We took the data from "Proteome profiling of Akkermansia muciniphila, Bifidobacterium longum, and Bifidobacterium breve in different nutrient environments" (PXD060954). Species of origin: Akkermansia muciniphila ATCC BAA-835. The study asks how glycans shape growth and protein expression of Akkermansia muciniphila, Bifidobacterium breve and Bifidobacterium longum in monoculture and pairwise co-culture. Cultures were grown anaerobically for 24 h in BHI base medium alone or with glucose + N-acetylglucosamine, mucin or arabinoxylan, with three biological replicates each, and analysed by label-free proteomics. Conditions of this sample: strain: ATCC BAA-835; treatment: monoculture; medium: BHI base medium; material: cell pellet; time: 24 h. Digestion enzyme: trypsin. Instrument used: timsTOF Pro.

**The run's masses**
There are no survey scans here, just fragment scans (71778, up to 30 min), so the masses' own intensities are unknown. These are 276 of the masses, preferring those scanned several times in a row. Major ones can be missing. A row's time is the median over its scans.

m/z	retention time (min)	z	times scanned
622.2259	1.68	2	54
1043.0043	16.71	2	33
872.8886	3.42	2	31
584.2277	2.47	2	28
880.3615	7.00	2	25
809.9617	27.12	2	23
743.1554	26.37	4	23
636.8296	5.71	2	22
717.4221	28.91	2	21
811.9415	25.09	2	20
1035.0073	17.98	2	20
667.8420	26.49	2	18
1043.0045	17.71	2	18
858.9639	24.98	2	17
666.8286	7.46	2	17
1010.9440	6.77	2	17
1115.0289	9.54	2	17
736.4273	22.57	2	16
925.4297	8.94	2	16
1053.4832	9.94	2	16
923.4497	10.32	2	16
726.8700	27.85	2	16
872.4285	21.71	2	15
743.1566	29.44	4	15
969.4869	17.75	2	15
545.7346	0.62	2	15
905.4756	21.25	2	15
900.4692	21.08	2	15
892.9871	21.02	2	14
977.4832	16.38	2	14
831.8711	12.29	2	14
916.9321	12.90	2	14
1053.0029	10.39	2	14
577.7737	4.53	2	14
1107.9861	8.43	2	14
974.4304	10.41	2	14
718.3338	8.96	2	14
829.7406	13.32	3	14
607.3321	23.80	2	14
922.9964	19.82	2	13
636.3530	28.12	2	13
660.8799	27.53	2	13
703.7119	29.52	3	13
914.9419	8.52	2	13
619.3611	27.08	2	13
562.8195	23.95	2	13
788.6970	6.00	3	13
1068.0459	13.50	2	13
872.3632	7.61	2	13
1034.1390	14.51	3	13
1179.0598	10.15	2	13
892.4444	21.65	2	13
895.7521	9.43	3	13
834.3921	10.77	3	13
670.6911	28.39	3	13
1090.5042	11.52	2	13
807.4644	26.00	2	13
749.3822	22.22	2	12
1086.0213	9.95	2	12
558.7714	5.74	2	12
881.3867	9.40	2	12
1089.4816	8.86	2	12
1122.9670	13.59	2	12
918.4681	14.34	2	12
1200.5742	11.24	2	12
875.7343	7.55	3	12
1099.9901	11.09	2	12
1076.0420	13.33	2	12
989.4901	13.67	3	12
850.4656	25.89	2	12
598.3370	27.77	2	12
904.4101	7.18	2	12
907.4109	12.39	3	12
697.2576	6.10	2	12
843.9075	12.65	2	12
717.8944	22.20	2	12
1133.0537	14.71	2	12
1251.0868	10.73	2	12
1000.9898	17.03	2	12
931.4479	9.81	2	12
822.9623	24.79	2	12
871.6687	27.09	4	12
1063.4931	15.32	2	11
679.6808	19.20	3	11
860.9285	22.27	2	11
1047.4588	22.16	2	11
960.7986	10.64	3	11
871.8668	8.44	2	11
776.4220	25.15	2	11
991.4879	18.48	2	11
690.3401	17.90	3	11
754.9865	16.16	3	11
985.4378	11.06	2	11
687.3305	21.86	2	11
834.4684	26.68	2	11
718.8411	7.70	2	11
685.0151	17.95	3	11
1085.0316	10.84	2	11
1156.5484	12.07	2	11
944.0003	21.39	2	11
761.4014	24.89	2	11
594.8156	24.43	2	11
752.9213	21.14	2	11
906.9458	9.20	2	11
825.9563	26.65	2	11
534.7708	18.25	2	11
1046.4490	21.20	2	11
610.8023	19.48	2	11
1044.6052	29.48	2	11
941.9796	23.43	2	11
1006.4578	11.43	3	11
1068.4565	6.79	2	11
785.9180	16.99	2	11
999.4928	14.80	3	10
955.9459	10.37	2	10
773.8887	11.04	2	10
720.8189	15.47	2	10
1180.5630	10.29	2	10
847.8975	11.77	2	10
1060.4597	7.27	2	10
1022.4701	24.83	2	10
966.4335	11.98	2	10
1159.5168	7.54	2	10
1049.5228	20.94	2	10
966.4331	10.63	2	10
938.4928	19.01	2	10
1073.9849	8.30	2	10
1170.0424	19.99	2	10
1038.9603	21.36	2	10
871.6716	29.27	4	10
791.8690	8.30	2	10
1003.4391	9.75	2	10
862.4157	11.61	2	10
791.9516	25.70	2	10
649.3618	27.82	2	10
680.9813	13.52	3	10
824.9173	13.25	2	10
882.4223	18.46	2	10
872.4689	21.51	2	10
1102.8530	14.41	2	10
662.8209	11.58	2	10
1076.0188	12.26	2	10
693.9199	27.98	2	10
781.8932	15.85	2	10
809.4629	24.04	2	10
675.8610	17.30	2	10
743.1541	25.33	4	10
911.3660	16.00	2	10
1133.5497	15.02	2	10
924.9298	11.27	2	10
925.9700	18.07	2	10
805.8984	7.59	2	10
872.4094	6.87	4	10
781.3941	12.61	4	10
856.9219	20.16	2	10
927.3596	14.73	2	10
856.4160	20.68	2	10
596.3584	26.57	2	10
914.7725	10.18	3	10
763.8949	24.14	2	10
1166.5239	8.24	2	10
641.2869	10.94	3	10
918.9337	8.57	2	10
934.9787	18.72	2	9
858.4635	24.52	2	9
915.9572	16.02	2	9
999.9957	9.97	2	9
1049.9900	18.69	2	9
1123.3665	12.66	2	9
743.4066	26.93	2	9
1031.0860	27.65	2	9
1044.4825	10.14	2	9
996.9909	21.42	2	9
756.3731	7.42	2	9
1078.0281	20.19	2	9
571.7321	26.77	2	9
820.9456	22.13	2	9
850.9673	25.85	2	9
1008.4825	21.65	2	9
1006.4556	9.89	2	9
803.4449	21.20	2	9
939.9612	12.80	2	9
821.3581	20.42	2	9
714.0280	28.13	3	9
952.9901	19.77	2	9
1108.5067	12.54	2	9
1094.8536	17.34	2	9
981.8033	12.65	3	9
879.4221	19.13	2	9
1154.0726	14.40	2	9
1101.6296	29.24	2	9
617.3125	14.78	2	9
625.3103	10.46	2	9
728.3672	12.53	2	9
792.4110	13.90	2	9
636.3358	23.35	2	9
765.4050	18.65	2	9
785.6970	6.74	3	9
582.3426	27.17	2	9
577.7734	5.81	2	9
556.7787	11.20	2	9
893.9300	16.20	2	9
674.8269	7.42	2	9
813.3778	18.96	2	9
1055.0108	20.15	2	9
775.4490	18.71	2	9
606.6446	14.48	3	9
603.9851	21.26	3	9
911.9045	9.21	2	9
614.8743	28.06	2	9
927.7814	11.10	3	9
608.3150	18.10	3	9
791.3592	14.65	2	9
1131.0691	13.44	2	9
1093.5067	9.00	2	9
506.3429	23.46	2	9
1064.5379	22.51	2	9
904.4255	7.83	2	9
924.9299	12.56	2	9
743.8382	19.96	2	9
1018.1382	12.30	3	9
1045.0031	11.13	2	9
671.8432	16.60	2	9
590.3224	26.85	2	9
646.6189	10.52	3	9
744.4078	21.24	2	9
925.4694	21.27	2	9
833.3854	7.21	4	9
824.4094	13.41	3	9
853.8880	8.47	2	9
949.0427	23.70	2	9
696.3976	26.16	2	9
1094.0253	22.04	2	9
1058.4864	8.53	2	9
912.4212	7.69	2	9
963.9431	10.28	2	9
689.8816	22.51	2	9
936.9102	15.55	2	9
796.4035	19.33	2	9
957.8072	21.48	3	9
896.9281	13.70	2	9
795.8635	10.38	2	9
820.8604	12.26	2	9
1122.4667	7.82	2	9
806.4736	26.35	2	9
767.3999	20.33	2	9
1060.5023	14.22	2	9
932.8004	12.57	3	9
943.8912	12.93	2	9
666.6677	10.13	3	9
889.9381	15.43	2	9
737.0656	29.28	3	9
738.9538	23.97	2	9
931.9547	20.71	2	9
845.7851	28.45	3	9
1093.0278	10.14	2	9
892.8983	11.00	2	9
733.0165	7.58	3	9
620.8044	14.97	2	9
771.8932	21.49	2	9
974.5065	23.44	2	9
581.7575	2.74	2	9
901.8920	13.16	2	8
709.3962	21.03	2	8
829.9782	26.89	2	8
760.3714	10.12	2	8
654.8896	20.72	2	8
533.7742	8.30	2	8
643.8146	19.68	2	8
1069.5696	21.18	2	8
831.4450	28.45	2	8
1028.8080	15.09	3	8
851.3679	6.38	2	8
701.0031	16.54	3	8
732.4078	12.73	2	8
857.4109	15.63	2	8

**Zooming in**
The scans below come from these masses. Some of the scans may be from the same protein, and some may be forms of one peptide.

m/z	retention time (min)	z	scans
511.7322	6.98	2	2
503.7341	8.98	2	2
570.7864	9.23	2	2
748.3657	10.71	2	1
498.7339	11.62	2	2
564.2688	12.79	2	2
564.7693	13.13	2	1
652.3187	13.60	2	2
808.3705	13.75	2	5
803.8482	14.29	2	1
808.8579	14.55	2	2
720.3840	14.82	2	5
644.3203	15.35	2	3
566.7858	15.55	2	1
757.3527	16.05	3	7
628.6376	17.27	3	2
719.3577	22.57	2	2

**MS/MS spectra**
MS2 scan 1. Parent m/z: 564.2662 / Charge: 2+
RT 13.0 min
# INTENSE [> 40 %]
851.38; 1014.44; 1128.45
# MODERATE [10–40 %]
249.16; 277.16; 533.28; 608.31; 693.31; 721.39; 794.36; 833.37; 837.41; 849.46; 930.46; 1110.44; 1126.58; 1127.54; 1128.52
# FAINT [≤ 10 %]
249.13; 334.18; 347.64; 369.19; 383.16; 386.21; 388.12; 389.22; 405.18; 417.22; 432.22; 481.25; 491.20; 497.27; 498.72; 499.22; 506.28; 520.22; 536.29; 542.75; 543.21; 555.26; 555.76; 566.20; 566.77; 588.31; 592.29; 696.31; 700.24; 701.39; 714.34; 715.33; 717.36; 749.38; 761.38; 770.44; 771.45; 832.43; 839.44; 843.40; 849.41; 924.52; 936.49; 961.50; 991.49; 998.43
Peptide matches:
- IYGTC[Carbamidomethyl]FPNR - 99%
From: Threonine--tRNA ligase (thrS, B2UMJ4)
Labelled peaks: 249.16 -> a2 | 277.16 -> b2 | 334.18 -> b3 | 369.19 -> y3-NH3 | 386.21 -> y3 | 417.22 -> b4-H2O | 498.72 -> y8-H2O 2+ | 499.22 -> y8-NH3 2+ | 533.28 -> y4 | 555.26 -> p-H2O 2+ | 555.76 -> p-NH3 2+ | 693.31 -> y5 | 794.36 -> y6 | 833.37 -> y7-H2O | 851.38 -> y7 | 1014.44 -> y8

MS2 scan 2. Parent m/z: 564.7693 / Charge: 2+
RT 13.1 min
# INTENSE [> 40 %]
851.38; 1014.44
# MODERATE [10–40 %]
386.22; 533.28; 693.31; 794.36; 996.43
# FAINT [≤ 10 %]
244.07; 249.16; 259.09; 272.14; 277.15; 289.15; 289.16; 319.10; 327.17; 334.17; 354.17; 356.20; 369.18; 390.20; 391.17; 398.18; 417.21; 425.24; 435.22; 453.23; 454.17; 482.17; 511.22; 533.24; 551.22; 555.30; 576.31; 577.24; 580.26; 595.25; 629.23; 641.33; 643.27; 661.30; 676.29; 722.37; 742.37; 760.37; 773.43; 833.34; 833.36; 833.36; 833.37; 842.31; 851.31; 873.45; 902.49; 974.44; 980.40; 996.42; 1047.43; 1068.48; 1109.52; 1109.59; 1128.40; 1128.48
Peptide matches:
- IYGTC[Carbamidomethyl]FPNR at M+1 - 99%
From: Threonine--tRNA ligase (thrS, B2UMJ4)
Labelled peaks: 249.16 -> a2 | 272.14 -> y2-NH3 | 277.15 -> b2 | 289.16 -> y2 | 319.10 -> GTC[Carbamidomethyl] internal | 334.17 -> b3 | 369.18 -> y3-NH3 | 386.22 -> y3 | 417.21 -> b4-H2O | 435.22 -> b4 | 533.28 -> y4 | 577.24 -> b5-H2O | 595.25 -> b5 | 676.29 -> y5-NH3 | 693.31 -> y5 | 794.36 -> y6 | 833.37 -> y7-H2O | 851.38 -> y7 | 996.43 -> y8-H2O | 1014.44 -> y8

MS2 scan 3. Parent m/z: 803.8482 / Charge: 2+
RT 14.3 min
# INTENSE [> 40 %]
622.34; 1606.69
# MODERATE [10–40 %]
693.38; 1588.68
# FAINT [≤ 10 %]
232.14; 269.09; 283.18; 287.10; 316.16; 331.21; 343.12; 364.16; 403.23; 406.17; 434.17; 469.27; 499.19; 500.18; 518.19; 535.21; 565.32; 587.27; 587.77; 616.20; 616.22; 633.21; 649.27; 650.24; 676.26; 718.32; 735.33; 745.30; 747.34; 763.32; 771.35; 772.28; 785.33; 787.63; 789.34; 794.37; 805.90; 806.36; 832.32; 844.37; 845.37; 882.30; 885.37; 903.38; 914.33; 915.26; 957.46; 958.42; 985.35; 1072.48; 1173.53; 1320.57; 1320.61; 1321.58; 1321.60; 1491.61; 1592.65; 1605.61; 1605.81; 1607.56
Peptide matches:
- NGDFTDLC[Trioxidation]AGPHVGR - 90%
From: Threonine--tRNA ligase (thrS, B2UMJ4)
Labelled peaks: 232.14 -> y2 | 269.09 -> b3-H2O | 287.10 -> b3 | 331.21 -> y3 | 406.17 -> a4 | 434.17 -> b4 | 518.19 -> b5-NH3 | 535.21 -> b5 | 565.32 -> y5 | 587.27 -> y11 2+ | 622.34 -> y6 | 633.21 -> b6-NH3 | 650.24 -> b6 | 693.38 -> y7 | 718.32 -> y13 2+ | 735.33 -> a7 | 745.30 -> b7-H2O | 763.32 -> b7 | 844.37 -> y8 | 845.37 -> y8 M+1 | 914.33 -> b8 | 957.46 -> y9 | 985.35 -> b9 | 1072.48 -> y10 | 1173.53 -> y11 | 1320.61 -> y12 | 1606.69 -> p

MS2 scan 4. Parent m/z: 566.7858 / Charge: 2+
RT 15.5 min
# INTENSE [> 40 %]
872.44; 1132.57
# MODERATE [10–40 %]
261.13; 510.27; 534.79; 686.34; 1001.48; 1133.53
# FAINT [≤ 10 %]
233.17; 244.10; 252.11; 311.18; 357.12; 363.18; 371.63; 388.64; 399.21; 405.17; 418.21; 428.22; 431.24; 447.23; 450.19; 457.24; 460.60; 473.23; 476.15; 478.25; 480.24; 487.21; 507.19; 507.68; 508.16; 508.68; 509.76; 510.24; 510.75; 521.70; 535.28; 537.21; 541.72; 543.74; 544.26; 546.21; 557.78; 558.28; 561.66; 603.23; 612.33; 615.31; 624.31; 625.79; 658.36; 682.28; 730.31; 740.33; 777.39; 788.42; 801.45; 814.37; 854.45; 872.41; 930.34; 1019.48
Peptide matches:
- IM[Oxidation]SVASAFYK - 95%
From: Threonine--tRNA ligase (thrS, B2UMJ4)
Labelled peaks: 261.13 -> b2 | 428.22 -> y8-NH3 2+ | 447.23 -> b4 | 457.24 -> y3 | 510.24 -> y9 2+ | 534.79 -> p-CH4SO 2+ | 557.78 -> p-H2O 2+ | 558.28 -> p-NH3 2+ | 612.33 -> b7-CH4SO | 615.31 -> y5 | 686.34 -> y6 | 854.45 -> y8-H2O | 872.44 -> y8 | 1001.48 -> y9-H2O | 1019.48 -> y9 | 1132.57 -> p

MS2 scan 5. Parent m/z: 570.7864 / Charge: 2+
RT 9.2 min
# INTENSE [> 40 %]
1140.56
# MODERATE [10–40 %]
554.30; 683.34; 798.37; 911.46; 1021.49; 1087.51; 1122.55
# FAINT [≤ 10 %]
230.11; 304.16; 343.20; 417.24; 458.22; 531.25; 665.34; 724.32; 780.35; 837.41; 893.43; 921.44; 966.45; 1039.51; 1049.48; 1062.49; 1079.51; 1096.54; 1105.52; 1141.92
Peptide matches:
- TQLDEHLER - 99%
From: Threonine--tRNA ligase (thrS, B2UMJ4)
Labelled peaks: 230.11 -> b2 | 304.16 -> y2 | 343.20 -> b3 | 417.24 -> y3 | 458.22 -> b4 | 554.30 -> y4 | 665.34 -> y5-H2O | 683.34 -> y5 | 724.32 -> b6 | 798.37 -> y6 | 837.41 -> b7 | 911.46 -> y7 | 966.45 -> b8 | 1039.51 -> y8 | 1140.56 -> p

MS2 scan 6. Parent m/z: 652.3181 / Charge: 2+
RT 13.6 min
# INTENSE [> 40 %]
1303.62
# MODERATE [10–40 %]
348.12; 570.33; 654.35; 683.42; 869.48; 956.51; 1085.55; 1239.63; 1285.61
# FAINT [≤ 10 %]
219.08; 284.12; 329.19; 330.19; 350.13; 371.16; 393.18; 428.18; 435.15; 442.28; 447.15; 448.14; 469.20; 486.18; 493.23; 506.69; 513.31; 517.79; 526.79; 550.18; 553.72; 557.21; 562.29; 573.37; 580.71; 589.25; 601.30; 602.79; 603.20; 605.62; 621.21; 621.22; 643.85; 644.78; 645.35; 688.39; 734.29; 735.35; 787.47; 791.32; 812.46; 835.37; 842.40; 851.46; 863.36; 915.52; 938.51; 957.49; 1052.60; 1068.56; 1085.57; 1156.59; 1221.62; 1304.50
Peptide matches:
- M[Oxidation]AESGELGALGPR - 99%
From: Threonine--tRNA ligase (thrS, B2UMJ4)
Labelled peaks: 219.08 -> b2 | 284.12 -> b3-CH4SO | 329.19 -> y3 | 348.12 -> b3 | 428.18 -> b5-CH4SO | 435.15 -> b4 | 442.28 -> y4 | 513.31 -> y5 | 557.21 -> b6-CH4SO | 570.33 -> y6 | 603.20 -> b6-H2O | 621.22 -> b6 | 683.42 -> y7 | 734.29 -> b7 | 791.32 -> b8 | 812.46 -> y8 | 851.46 -> y9-H2O | 869.48 -> y9 | 938.51 -> y10-H2O | 956.51 -> y10 | 1085.55 -> y11 | 1156.59 -> y12 | 1303.62 -> p

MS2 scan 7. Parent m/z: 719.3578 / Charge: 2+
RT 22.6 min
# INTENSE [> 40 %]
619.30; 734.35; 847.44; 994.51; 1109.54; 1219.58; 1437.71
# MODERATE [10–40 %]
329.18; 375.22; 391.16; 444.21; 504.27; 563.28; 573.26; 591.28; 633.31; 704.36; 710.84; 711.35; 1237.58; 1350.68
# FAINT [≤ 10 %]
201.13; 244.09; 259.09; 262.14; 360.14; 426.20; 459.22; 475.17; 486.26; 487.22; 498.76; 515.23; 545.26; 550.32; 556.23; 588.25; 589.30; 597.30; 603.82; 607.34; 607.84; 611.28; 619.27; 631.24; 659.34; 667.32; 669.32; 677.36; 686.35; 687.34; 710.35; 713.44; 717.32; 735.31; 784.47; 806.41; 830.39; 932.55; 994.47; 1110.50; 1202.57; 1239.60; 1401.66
Peptide matches:
- SLQDFITEELDK - 99%
From: Threonine--tRNA ligase (thrS, B2UMJ4)
Labelled peaks: 201.13 -> b2 | 262.14 -> y2 | 329.18 -> b3 | 360.14 -> TEE internal | 375.22 -> y3 | 391.16 -> QDF internal | 426.20 -> b4-H2O | 444.21 -> b4 | 486.26 -> y4-H2O | 504.27 -> y4 | 563.28 -> a5 | 573.26 -> b5-H2O | 591.28 -> b5 | 619.30 -> y10 2+ | 633.31 -> y5 | 686.35 -> b6-H2O | 687.34 -> b6-NH3 | 704.36 -> b6 | 710.35 -> p-H2O 2+ | 710.84 -> p-NH3 2+ | 711.35 -> p-NH3 2+ M+1 | 717.32 -> y6-NH3 | 734.35 -> y6 | 847.44 -> y7 | 994.51 -> y8 | 1109.54 -> y9 | 1219.58 -> y10-H2O | 1237.58 -> y10 | 1350.68 -> y11 | 1437.71 -> p

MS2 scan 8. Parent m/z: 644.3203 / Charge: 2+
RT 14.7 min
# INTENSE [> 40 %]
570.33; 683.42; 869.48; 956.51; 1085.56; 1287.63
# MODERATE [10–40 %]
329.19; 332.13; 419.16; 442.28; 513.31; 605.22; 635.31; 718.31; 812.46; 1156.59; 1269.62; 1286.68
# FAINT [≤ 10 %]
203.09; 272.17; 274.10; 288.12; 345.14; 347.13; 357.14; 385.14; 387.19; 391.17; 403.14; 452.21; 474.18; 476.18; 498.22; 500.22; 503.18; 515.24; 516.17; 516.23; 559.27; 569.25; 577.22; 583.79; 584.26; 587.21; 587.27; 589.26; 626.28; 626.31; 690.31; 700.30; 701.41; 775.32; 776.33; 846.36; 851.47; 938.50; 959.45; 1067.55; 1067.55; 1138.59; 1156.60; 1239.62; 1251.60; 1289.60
Relative to scan 6, this peptide measures about 16.00 Da lighter. The peaks in common include scan 6's y5, y6, y7, y8, y9, y10, y11 and y12. Moved by the same mass: scan 6's b2 to 203.09, b3 to 332.13, b4 to 419.16, b6 to 605.22, b7 to 718.31.
Peptide matches:
- MAESGELGALGPR - 99%
From: Threonine--tRNA ligase (thrS, B2UMJ4)
Labelled peaks: 203.09 -> b2 | 272.17 -> y2 | 274.10 -> ESG internal | 288.12 -> AES internal | 329.19 -> y3 | 332.13 -> b3 | 345.14 -> AESG internal | 387.19 -> SGEL internal | 403.14 -> ESGE internal | 419.16 -> b4 | 442.28 -> y4 | 476.18 -> b5 | 513.31 -> y5 | 570.33 -> y6 | 577.22 -> a6 | 587.21 -> b6-H2O | 605.22 -> b6 | 635.31 -> p-H2O 2+ | 683.42 -> y7 | 690.31 -> a7 | 700.30 -> b7-H2O | 718.31 -> b7 | 775.32 -> b8 | 812.46 -> y8 | 846.36 -> b9 | 851.47 -> y9-H2O | 869.48 -> y9 | 938.50 -> y10-H2O | 956.51 -> y10 | 959.45 -> b10 | 1067.55 -> y11-H2O | 1085.56 -> y11 | 1156.60 -> y12 | 1287.63 -> p

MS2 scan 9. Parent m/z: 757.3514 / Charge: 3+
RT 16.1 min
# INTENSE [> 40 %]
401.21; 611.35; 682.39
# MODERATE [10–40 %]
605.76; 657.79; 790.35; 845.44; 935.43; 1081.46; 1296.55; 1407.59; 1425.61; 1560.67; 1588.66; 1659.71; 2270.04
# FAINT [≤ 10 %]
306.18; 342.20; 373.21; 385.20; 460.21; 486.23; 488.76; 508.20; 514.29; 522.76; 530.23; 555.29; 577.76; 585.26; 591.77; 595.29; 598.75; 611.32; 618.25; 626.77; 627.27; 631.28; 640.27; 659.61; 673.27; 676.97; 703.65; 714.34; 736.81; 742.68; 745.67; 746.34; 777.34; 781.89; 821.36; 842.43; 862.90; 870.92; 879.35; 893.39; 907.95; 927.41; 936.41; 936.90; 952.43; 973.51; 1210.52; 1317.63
Peptide matches:
- TSGHFPYYQESQYAPIPER - 99%
From: Threonine--tRNA ligase (thrS, B2UMJ4)
Labelled peaks: 306.18 -> y5 2+ | 401.21 -> y3 | 508.20 -> YQES internal | 514.29 -> y4 | 530.23 -> b5 | 595.29 -> y10 2+ | 605.76 -> b10 2+ | 611.35 -> y5 | 640.27 -> b11-H2O 2+ | 682.39 -> y6 | 790.35 -> b7 | 821.36 -> b14-H2O 2+ | 845.44 -> y7 | 870.92 -> y14 2+ | 935.43 -> b16 2+ | 973.51 -> y8 | 1081.46 -> b9 | 1210.52 -> b10 | 1317.63 -> y11 | 1407.59 -> b12-H2O | 1425.61 -> b12 | 1560.67 -> a13 | 1588.66 -> b13 | 1659.71 -> b14 | 2270.04 -> p

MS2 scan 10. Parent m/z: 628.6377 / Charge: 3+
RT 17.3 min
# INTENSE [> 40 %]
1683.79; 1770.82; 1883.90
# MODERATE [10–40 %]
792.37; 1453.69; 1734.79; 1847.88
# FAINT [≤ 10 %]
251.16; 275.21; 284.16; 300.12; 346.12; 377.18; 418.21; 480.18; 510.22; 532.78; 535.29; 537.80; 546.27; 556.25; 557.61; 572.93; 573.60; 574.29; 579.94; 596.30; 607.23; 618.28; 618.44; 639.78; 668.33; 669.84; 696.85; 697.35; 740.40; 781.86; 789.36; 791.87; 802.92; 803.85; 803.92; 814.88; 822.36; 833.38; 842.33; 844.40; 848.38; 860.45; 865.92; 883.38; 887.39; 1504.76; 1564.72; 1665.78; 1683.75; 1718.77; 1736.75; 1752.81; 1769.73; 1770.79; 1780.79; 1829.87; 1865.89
Peptide matches:
- ISTEDFERIEEEMKK - 99%
From: Threonine--tRNA ligase (thrS, B2UMJ4)
Labelled peaks: 275.21 -> y2 | 284.16 -> b3-H2O | 346.12 -> TED internal | 535.29 -> y4 | 546.27 -> b9 2+ | 596.30 -> y9 2+ | 669.84 -> y10 2+ | 791.87 -> y12 2+ | 822.36 -> b7 | 833.38 -> y13-H2O 2+ | 1453.69 -> y11 | 1564.72 -> y12-H2O | 1665.78 -> y13-H2O | 1683.79 -> y13 | 1752.81 -> y14-H2O | 1770.82 -> y14 | 1883.90 -> p

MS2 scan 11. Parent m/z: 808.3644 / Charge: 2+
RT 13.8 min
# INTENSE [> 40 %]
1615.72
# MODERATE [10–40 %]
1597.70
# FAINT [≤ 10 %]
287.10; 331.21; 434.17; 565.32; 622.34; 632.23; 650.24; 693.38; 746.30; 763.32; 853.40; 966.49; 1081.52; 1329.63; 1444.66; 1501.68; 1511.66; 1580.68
Relative to scan 3, this peptide measures about 9.03 Da heavier. Recurring here: scan 3's b3, b4, b6, b7, y3, y5, y6 and y7. Moved by the same mass: that scan's y8 to 853.40, y9 to 966.49, y10 to 1081.52, y12 to 1329.63.
Peptide matches:
- NGDFTDLC[Carbamidomethyl]AGPHVGR - 99%
From: Threonine--tRNA ligase (thrS, B2UMJ4)
Labelled peaks: 287.10 -> b3 | 331.21 -> y3 | 434.17 -> b4 | 565.32 -> y5 | 622.34 -> y6 | 632.23 -> b6-H2O | 650.24 -> b6 | 693.38 -> y7 | 746.30 -> b7-NH3 | 763.32 -> b7 | 853.40 -> y8 | 966.49 -> y9 | 1081.52 -> y10 | 1329.63 -> y12 | 1444.66 -> y13 | 1501.68 -> y14 | 1615.72 -> p

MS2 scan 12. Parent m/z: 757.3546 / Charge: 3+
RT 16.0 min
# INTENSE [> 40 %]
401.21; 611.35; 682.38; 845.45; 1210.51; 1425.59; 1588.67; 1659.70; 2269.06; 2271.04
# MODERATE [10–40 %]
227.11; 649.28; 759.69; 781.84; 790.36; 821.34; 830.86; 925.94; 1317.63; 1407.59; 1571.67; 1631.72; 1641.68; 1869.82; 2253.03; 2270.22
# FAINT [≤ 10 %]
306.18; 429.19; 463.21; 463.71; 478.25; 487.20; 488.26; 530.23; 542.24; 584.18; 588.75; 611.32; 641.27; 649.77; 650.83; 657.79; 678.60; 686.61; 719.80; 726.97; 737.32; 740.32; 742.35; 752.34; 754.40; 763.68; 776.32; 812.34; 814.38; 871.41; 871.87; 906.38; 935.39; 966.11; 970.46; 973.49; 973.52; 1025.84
Same precursor as scan 9 and at about the same time. Recurring here: that scan's b14, y3, y5, y5 2+, y6, y7, y8 and y11.
Peptide matches:
- TSGHFPYYQESQYAPIPER - 99%
From: Threonine--tRNA ligase (thrS, B2UMJ4)
Labelled peaks: 306.18 -> y5 2+ | 401.21 -> y3 | 429.19 -> SGHF internal | 478.25 -> y8-H2O 2+ | 530.23 -> b5 | 611.35 -> y5 | 649.28 -> b11 2+ | 682.38 -> y6 | 790.36 -> b7 | 821.34 -> b14-H2O 2+ | 845.45 -> y7 | 935.39 -> b8-H2O | 973.52 -> y8 | 1210.51 -> b10 | 1317.63 -> y11 | 1407.59 -> b12-H2O | 1425.59 -> b12 | 1571.67 -> b13-NH3 | 1588.67 -> b13 | 1631.72 -> a14 | 1641.68 -> b14-H2O | 1659.70 -> b14 | 1869.82 -> b16

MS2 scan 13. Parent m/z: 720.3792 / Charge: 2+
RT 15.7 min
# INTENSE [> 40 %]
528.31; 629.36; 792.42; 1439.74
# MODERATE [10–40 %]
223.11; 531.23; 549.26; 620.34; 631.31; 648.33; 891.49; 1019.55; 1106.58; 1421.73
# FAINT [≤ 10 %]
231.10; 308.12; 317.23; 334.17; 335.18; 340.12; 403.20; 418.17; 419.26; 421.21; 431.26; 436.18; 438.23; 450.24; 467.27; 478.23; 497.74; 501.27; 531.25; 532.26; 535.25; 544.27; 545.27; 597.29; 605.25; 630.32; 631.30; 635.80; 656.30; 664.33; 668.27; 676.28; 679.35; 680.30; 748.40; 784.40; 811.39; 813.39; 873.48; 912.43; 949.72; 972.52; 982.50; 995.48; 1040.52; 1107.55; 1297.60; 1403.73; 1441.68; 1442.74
Peptide matches:
- LGYSQVYTPNIGK - 99%
From: Threonine--tRNA ligase (thrS, B2UMJ4)
Labelled peaks: 308.12 -> GYS internal | 334.17 -> b3 | 403.20 -> b4-H2O | 421.21 -> b4 | 431.26 -> y4 | 436.18 -> GYSQ internal | 478.23 -> YSQV internal | 501.27 -> y9-H2O 2+ | 528.31 -> y5 | 531.25 -> b5-H2O | 549.26 -> b5 | 620.34 -> a6 | 629.36 -> y6 | 630.32 -> b6-H2O | 631.31 -> b6-NH3 | 648.33 -> b6 | 792.42 -> y7 | 811.39 -> b7 | 873.48 -> y8-H2O | 891.49 -> y8 | 1019.55 -> y9 | 1106.58 -> y10 | 1439.74 -> p

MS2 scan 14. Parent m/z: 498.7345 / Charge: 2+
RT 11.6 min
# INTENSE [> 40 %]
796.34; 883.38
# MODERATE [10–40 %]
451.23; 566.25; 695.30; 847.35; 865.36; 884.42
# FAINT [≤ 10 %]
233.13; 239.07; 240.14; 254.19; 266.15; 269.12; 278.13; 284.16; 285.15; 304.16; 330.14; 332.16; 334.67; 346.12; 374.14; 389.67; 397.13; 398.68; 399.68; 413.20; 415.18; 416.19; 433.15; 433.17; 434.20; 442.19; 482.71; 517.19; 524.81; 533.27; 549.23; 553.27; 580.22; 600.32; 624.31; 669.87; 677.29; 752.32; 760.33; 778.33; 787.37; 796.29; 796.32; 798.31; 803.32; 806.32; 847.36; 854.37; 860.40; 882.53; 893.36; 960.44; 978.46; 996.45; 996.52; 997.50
Compared with scan 10, this peptide measures about 887.44 Da lighter. Shifted by that mass: scan 10's y11 to 566.25 (y4 here), y13 to 796.34 (y6 here), y14 to 883.38 (y7 here).
Peptide matches:
- ISTEDFER - 99%
From: Threonine--tRNA ligase (thrS, B2UMJ4)
Labelled peaks: 284.16 -> b3-H2O | 304.16 -> y2 | 346.12 -> TED internal | 389.67 -> y6-H2O 2+ | 398.68 -> y6 2+ | 413.20 -> b4-H2O | 433.15 -> STED internal | 434.20 -> y3-NH3 | 442.19 -> y7 2+ | 451.23 -> y3 | 549.23 -> y4-NH3 | 566.25 -> y4 | 677.29 -> y5-H2O | 695.30 -> y5 | 778.33 -> y6-H2O | 796.34 -> y6 | 865.36 -> y7-H2O | 883.38 -> y7

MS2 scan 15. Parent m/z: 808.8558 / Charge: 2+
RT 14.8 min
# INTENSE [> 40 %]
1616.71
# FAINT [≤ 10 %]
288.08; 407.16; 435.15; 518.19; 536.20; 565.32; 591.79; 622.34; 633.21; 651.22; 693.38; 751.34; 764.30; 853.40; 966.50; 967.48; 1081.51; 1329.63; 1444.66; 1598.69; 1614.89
Against scan 11, this peptide measures about 0.98 Da heavier. The peaks in common include that scan's y5, y6, y7, y8, y9, y10, y12 and y13. Shifted by that mass: that scan's b3 to 288.08, b4 to 435.15, b6 to 651.22, b7 to 764.30.
Peptide matches:
- N[Deamidated]GDFTDLC[Carbamidomethyl]AGPHVGR - 99%
From: Threonine--tRNA ligase (thrS, B2UMJ4)
Labelled peaks: 288.08 -> b3 | 407.16 -> a4 | 435.15 -> b4 | 518.19 -> b5-H2O | 536.20 -> b5 | 565.32 -> y5 | 591.79 -> y11 2+ | 622.34 -> y6 | 633.21 -> b6-H2O | 651.22 -> b6 | 693.38 -> y7 | 751.34 -> y14 2+ | 764.30 -> b7 | 853.40 -> y8 | 966.50 -> y9 | 1081.51 -> y10 | 1329.63 -> y12 | 1444.66 -> y13 | 1616.71 -> p

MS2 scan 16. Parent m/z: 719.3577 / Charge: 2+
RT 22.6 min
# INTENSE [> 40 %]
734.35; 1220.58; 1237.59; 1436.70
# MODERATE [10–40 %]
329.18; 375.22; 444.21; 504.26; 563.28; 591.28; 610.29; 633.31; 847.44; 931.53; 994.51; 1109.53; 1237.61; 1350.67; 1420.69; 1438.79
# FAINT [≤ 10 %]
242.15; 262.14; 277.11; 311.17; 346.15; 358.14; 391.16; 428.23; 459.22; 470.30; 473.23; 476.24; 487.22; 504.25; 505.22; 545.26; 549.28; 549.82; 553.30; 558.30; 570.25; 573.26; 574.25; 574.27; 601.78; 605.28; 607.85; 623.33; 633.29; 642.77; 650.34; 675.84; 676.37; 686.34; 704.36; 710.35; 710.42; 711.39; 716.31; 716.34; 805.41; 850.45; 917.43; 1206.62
Same precursor as scan 7 and at about the same time. The peaks in common include that scan's y4, y5, y6, y7, y8, y9, y10 and y11.
Peptide matches:
- SLQDFITEELDK - 99%
From: Threonine--tRNA ligase (thrS, B2UMJ4)
Labelled peaks: 242.15 -> LQ internal | 262.14 -> y2 | 311.17 -> b3-H2O | 329.18 -> b3 | 375.22 -> y3 | 391.16 -> QDF internal | 444.21 -> b4 | 473.23 -> ITEE internal | 504.26 -> y4 | 563.28 -> a5 | 573.26 -> b5-H2O | 574.25 -> b5-NH3 | 591.28 -> b5 | 610.29 -> y10-H2O 2+ | 633.31 -> y5 | 675.84 -> y11 2+ | 704.36 -> b6 | 710.35 -> p-H2O 2+ | 716.34 -> y6-H2O | 734.35 -> y6 | 805.41 -> b7 | 847.44 -> y7 | 917.43 -> b8-NH3 | 994.51 -> y8 | 1109.53 -> y9 | 1237.59 -> y10 | 1350.67 -> y11

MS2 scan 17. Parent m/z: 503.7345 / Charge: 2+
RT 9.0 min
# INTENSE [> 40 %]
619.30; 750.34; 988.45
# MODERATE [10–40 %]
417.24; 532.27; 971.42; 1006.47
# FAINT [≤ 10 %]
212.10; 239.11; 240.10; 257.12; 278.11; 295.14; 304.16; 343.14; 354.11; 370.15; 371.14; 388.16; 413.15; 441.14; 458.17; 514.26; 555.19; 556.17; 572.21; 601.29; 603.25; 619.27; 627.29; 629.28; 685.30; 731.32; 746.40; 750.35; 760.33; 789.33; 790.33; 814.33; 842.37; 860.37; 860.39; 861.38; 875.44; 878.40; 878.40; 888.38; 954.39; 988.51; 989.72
Peptide matches:
- QQMSDLER - 99%
From: Threonine--tRNA ligase (thrS, B2UMJ4)
Labelled peaks: 239.11 -> b2-H2O | 240.10 -> b2-NH3 | 257.12 -> b2 | 304.16 -> y2 | 370.15 -> b3-H2O | 371.14 -> b3-NH3 | 388.16 -> b3 | 417.24 -> y3 | 458.17 -> b4-NH3 | 514.26 -> y4-H2O | 532.27 -> y4 | 572.21 -> b5-H2O | 601.29 -> y5-H2O | 619.30 -> y5 | 685.30 -> b6-H2O | 750.35 -> y6 | 814.33 -> b7-H2O | 860.39 -> y7-H2O | 861.38 -> y7-NH3 | 878.40 -> y7

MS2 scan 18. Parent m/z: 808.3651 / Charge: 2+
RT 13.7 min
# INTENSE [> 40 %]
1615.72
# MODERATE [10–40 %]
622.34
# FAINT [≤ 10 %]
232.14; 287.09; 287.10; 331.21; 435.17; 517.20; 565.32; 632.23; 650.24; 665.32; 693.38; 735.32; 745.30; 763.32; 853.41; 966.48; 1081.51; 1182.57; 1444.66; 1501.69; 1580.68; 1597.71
The same precursor as scan 11 and at about the same time. Shared peaks include scan 11's y5, y6, y7, y8, y9, y10, y13 and y14.
Peptide matches:
- NGDFTDLC[Carbamidomethyl]AGPHVGR - 99%
From: Threonine--tRNA ligase (thrS, B2UMJ4)
Labelled peaks: 232.14 -> y2 | 287.10 -> b3 | 331.21 -> y3 | 517.20 -> b5-H2O | 565.32 -> y5 | 622.34 -> y6 | 632.23 -> b6-H2O | 650.24 -> b6 | 665.32 -> y12 2+ | 693.38 -> y7 | 735.32 -> a7 | 763.32 -> b7 | 853.41 -> y8 | 966.48 -> y9 | 1081.51 -> y10 | 1182.57 -> y11 | 1444.66 -> y13 | 1501.69 -> y14 | 1615.72 -> p

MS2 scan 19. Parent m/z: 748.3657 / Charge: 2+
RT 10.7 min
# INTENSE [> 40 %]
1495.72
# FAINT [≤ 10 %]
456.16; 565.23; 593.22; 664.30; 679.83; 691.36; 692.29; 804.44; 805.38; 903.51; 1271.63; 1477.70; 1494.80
Peptide matches:
- HSC[Carbamidomethyl]AHVLATAIC[Carbamidomethyl]R - 90%
From: Threonine--tRNA ligase (thrS, B2UMJ4)
Labelled peaks: 456.16 -> b4 | 565.23 -> a5 | 593.22 -> b5 | 664.30 -> a6 | 679.83 -> y12 2+ | 691.36 -> y6 | 692.29 -> b6 | 804.44 -> y7 | 805.38 -> b7 | 903.51 -> y8 | 1271.63 -> y11 | 1495.72 -> p

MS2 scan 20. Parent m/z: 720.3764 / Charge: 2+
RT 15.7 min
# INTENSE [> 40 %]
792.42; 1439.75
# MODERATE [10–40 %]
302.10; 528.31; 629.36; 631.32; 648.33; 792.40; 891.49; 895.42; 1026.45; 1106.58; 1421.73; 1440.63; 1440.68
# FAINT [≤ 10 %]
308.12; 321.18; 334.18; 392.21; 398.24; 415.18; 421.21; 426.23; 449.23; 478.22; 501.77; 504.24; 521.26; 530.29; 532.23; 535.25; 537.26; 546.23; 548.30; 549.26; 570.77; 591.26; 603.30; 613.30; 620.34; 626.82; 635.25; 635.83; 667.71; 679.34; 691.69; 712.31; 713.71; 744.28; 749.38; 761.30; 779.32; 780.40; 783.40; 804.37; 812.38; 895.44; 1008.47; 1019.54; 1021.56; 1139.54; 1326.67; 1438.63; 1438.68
Same precursor as scan 13 and at about the same time. Recurring here: scan 13's b5, b6, y5, y6, y7, y8, y9 and y10.
Peptide matches:
- LGYSQVYTPNIGK - 99%
From: Threonine--tRNA ligase (thrS, B2UMJ4)
Labelled peaks: 308.12 -> GYS internal | 334.18 -> b3 | 421.21 -> b4 | 528.31 -> y5 | 549.26 -> b5 | 620.34 -> a6 | 626.82 -> y11-NH3 2+ | 629.36 -> y6 | 648.33 -> b6 | 792.42 -> y7 | 891.49 -> y8 | 895.42 -> b8-NH3 | 1019.54 -> y9 | 1106.58 -> y10 | 1326.67 -> y12 | 1439.75 -> p
Probably co-isolated: DGEIMDTMVGASSK (2+, m/z 720.82): 302.10 -> b3 | 392.21 -> y4 | 449.23 -> y5 | 548.30 -> y6 | 679.34 -> y7 | 1026.45 -> y10 | 1139.54 -> y11

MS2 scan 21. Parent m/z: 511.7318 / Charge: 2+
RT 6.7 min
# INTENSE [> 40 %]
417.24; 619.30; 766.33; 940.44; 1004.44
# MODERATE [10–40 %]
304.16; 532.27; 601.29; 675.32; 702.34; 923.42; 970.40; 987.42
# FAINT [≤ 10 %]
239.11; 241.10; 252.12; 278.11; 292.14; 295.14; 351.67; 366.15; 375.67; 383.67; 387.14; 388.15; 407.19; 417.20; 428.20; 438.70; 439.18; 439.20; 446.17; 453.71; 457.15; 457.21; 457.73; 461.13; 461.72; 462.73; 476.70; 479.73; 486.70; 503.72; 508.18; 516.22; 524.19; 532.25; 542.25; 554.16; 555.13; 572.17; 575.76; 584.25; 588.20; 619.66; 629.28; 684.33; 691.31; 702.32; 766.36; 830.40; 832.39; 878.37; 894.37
Relative to scan 17, the neutral mass is about 15.99 Da heavier. Recurring here: scan 17's y2, y3, y4 and y5. Shifted by that mass: that scan's y6 to 766.33.
Peptide matches:
- QQM[Oxidation]SDLER - 99%
From: Threonine--tRNA ligase (thrS, B2UMJ4)
Labelled peaks: 239.11 -> b2-H2O | 304.16 -> y2 | 351.67 -> y6-CH4SO 2+ | 383.67 -> y6 2+ | 387.14 -> b3-NH3 | 417.24 -> y3 | 438.70 -> y7-H2O 2+ | 439.18 -> y7-NH3 2+ | 479.73 -> p-CH4SO 2+ | 532.27 -> y4 | 588.20 -> b5-H2O | 601.29 -> y5-H2O | 619.30 -> y5 | 702.34 -> y6-CH4SO | 766.33 -> y6 | 830.40 -> y7-CH4SO

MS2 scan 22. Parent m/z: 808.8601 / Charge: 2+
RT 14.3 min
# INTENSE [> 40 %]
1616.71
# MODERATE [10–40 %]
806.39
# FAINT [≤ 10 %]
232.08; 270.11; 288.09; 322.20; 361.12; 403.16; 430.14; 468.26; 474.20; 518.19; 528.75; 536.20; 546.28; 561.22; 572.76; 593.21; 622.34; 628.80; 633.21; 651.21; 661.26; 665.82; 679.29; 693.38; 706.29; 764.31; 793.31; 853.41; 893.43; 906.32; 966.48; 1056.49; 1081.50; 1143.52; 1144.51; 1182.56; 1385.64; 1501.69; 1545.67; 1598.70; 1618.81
The same precursor as scan 15. Shared peaks include that scan's b5, b6, b7, y6, y7, y8 and y9.
Peptide matches:
- N[Deamidated]GDFTDLC[Carbamidomethyl]AGPHVGR - 85%
From: Threonine--tRNA ligase (thrS, B2UMJ4)
Labelled peaks: 468.26 -> y4 | 518.19 -> b5-H2O | 536.20 -> b5 | 622.34 -> y6 | 633.21 -> b6-H2O | 651.21 -> b6 | 693.38 -> y7 | 764.31 -> b7 | 853.41 -> y8 | 906.32 -> b8-H2O | 966.48 -> y9 | 1182.56 -> y11 | 1501.69 -> y14 | 1616.71 -> p

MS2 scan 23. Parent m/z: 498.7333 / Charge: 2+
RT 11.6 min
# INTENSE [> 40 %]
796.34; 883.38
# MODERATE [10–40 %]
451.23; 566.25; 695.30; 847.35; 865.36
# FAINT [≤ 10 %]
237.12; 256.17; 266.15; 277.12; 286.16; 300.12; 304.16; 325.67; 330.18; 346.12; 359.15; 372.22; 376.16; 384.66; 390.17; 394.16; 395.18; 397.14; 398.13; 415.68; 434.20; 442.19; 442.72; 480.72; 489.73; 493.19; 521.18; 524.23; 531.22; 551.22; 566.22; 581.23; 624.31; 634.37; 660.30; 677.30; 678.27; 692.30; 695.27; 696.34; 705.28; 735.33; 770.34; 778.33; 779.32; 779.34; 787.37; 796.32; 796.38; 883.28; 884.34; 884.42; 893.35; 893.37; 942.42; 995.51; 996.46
Same precursor as scan 14 and at about the same time. Shared peaks include scan 14's y3, y4, y5, y6, y7 and y7 2+.
Peptide matches:
- ISTEDFER - 99%
From: Threonine--tRNA ligase (thrS, B2UMJ4)
Labelled peaks: 277.12 -> FE internal | 346.12 -> TED internal | 434.20 -> y3-NH3 | 442.19 -> y7 2+ | 451.23 -> y3 | 489.73 -> p-H2O 2+ | 493.19 -> TEDF internal | 566.25 -> y4 | 678.27 -> y5-NH3 | 695.30 -> y5 | 778.33 -> y6-H2O | 779.32 -> y6-NH3 | 796.34 -> y6 | 865.36 -> y7-H2O | 883.38 -> y7 | 996.46 -> p

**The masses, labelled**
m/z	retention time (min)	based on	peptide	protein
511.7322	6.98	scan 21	QQM[Oxidation]SDLER	thrS
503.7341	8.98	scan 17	QQMSDLER	thrS
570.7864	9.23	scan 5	TQLDEHLER	thrS
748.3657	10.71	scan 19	HSC[Carbamidomethyl]AHVLATAIC[Carbamidomethyl]R	thrS
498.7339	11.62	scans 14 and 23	ISTEDFER	thrS
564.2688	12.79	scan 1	IYGTC[Carbamidomethyl]FPNR	thrS
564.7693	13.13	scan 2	IYGTC[Carbamidomethyl]FPNR at M+1	thrS
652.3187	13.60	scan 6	M[Oxidation]AESGELGALGPR	thrS
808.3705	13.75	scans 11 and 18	NGDFTDLC[Carbamidomethyl]AGPHVGR	thrS
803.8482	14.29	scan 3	NGDFTDLC[Trioxidation]AGPHVGR	thrS
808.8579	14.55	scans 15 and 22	N[Deamidated]GDFTDLC[Carbamidomethyl]AGPHVGR	thrS
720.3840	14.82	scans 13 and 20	LGYSQVYTPNIGK	thrS
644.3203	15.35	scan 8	MAESGELGALGPR	thrS
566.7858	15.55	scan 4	IM[Oxidation]SVASAFYK	thrS
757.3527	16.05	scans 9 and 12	TSGHFPYYQESQYAPIPER	thrS
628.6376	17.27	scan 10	ISTEDFERIEEEMKK	thrS
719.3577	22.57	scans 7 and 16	SLQDFITEELDK	thrS

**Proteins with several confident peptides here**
- Scans 1, 2, 3, 4, 5, 6, 7, 8, 9, 10, 11, 12, 13, 14, 15, 16, 17, 18, 19, 20, 21, 22 and 23: 12 peptides of Threonine--tRNA ligase (thrS, B2UMJ4). These scans cover residues 14-21, 24-36, 63-77, 98-110, 135-149, 158-167, 178-195, 237-261 and 267-285 of its 630 residues.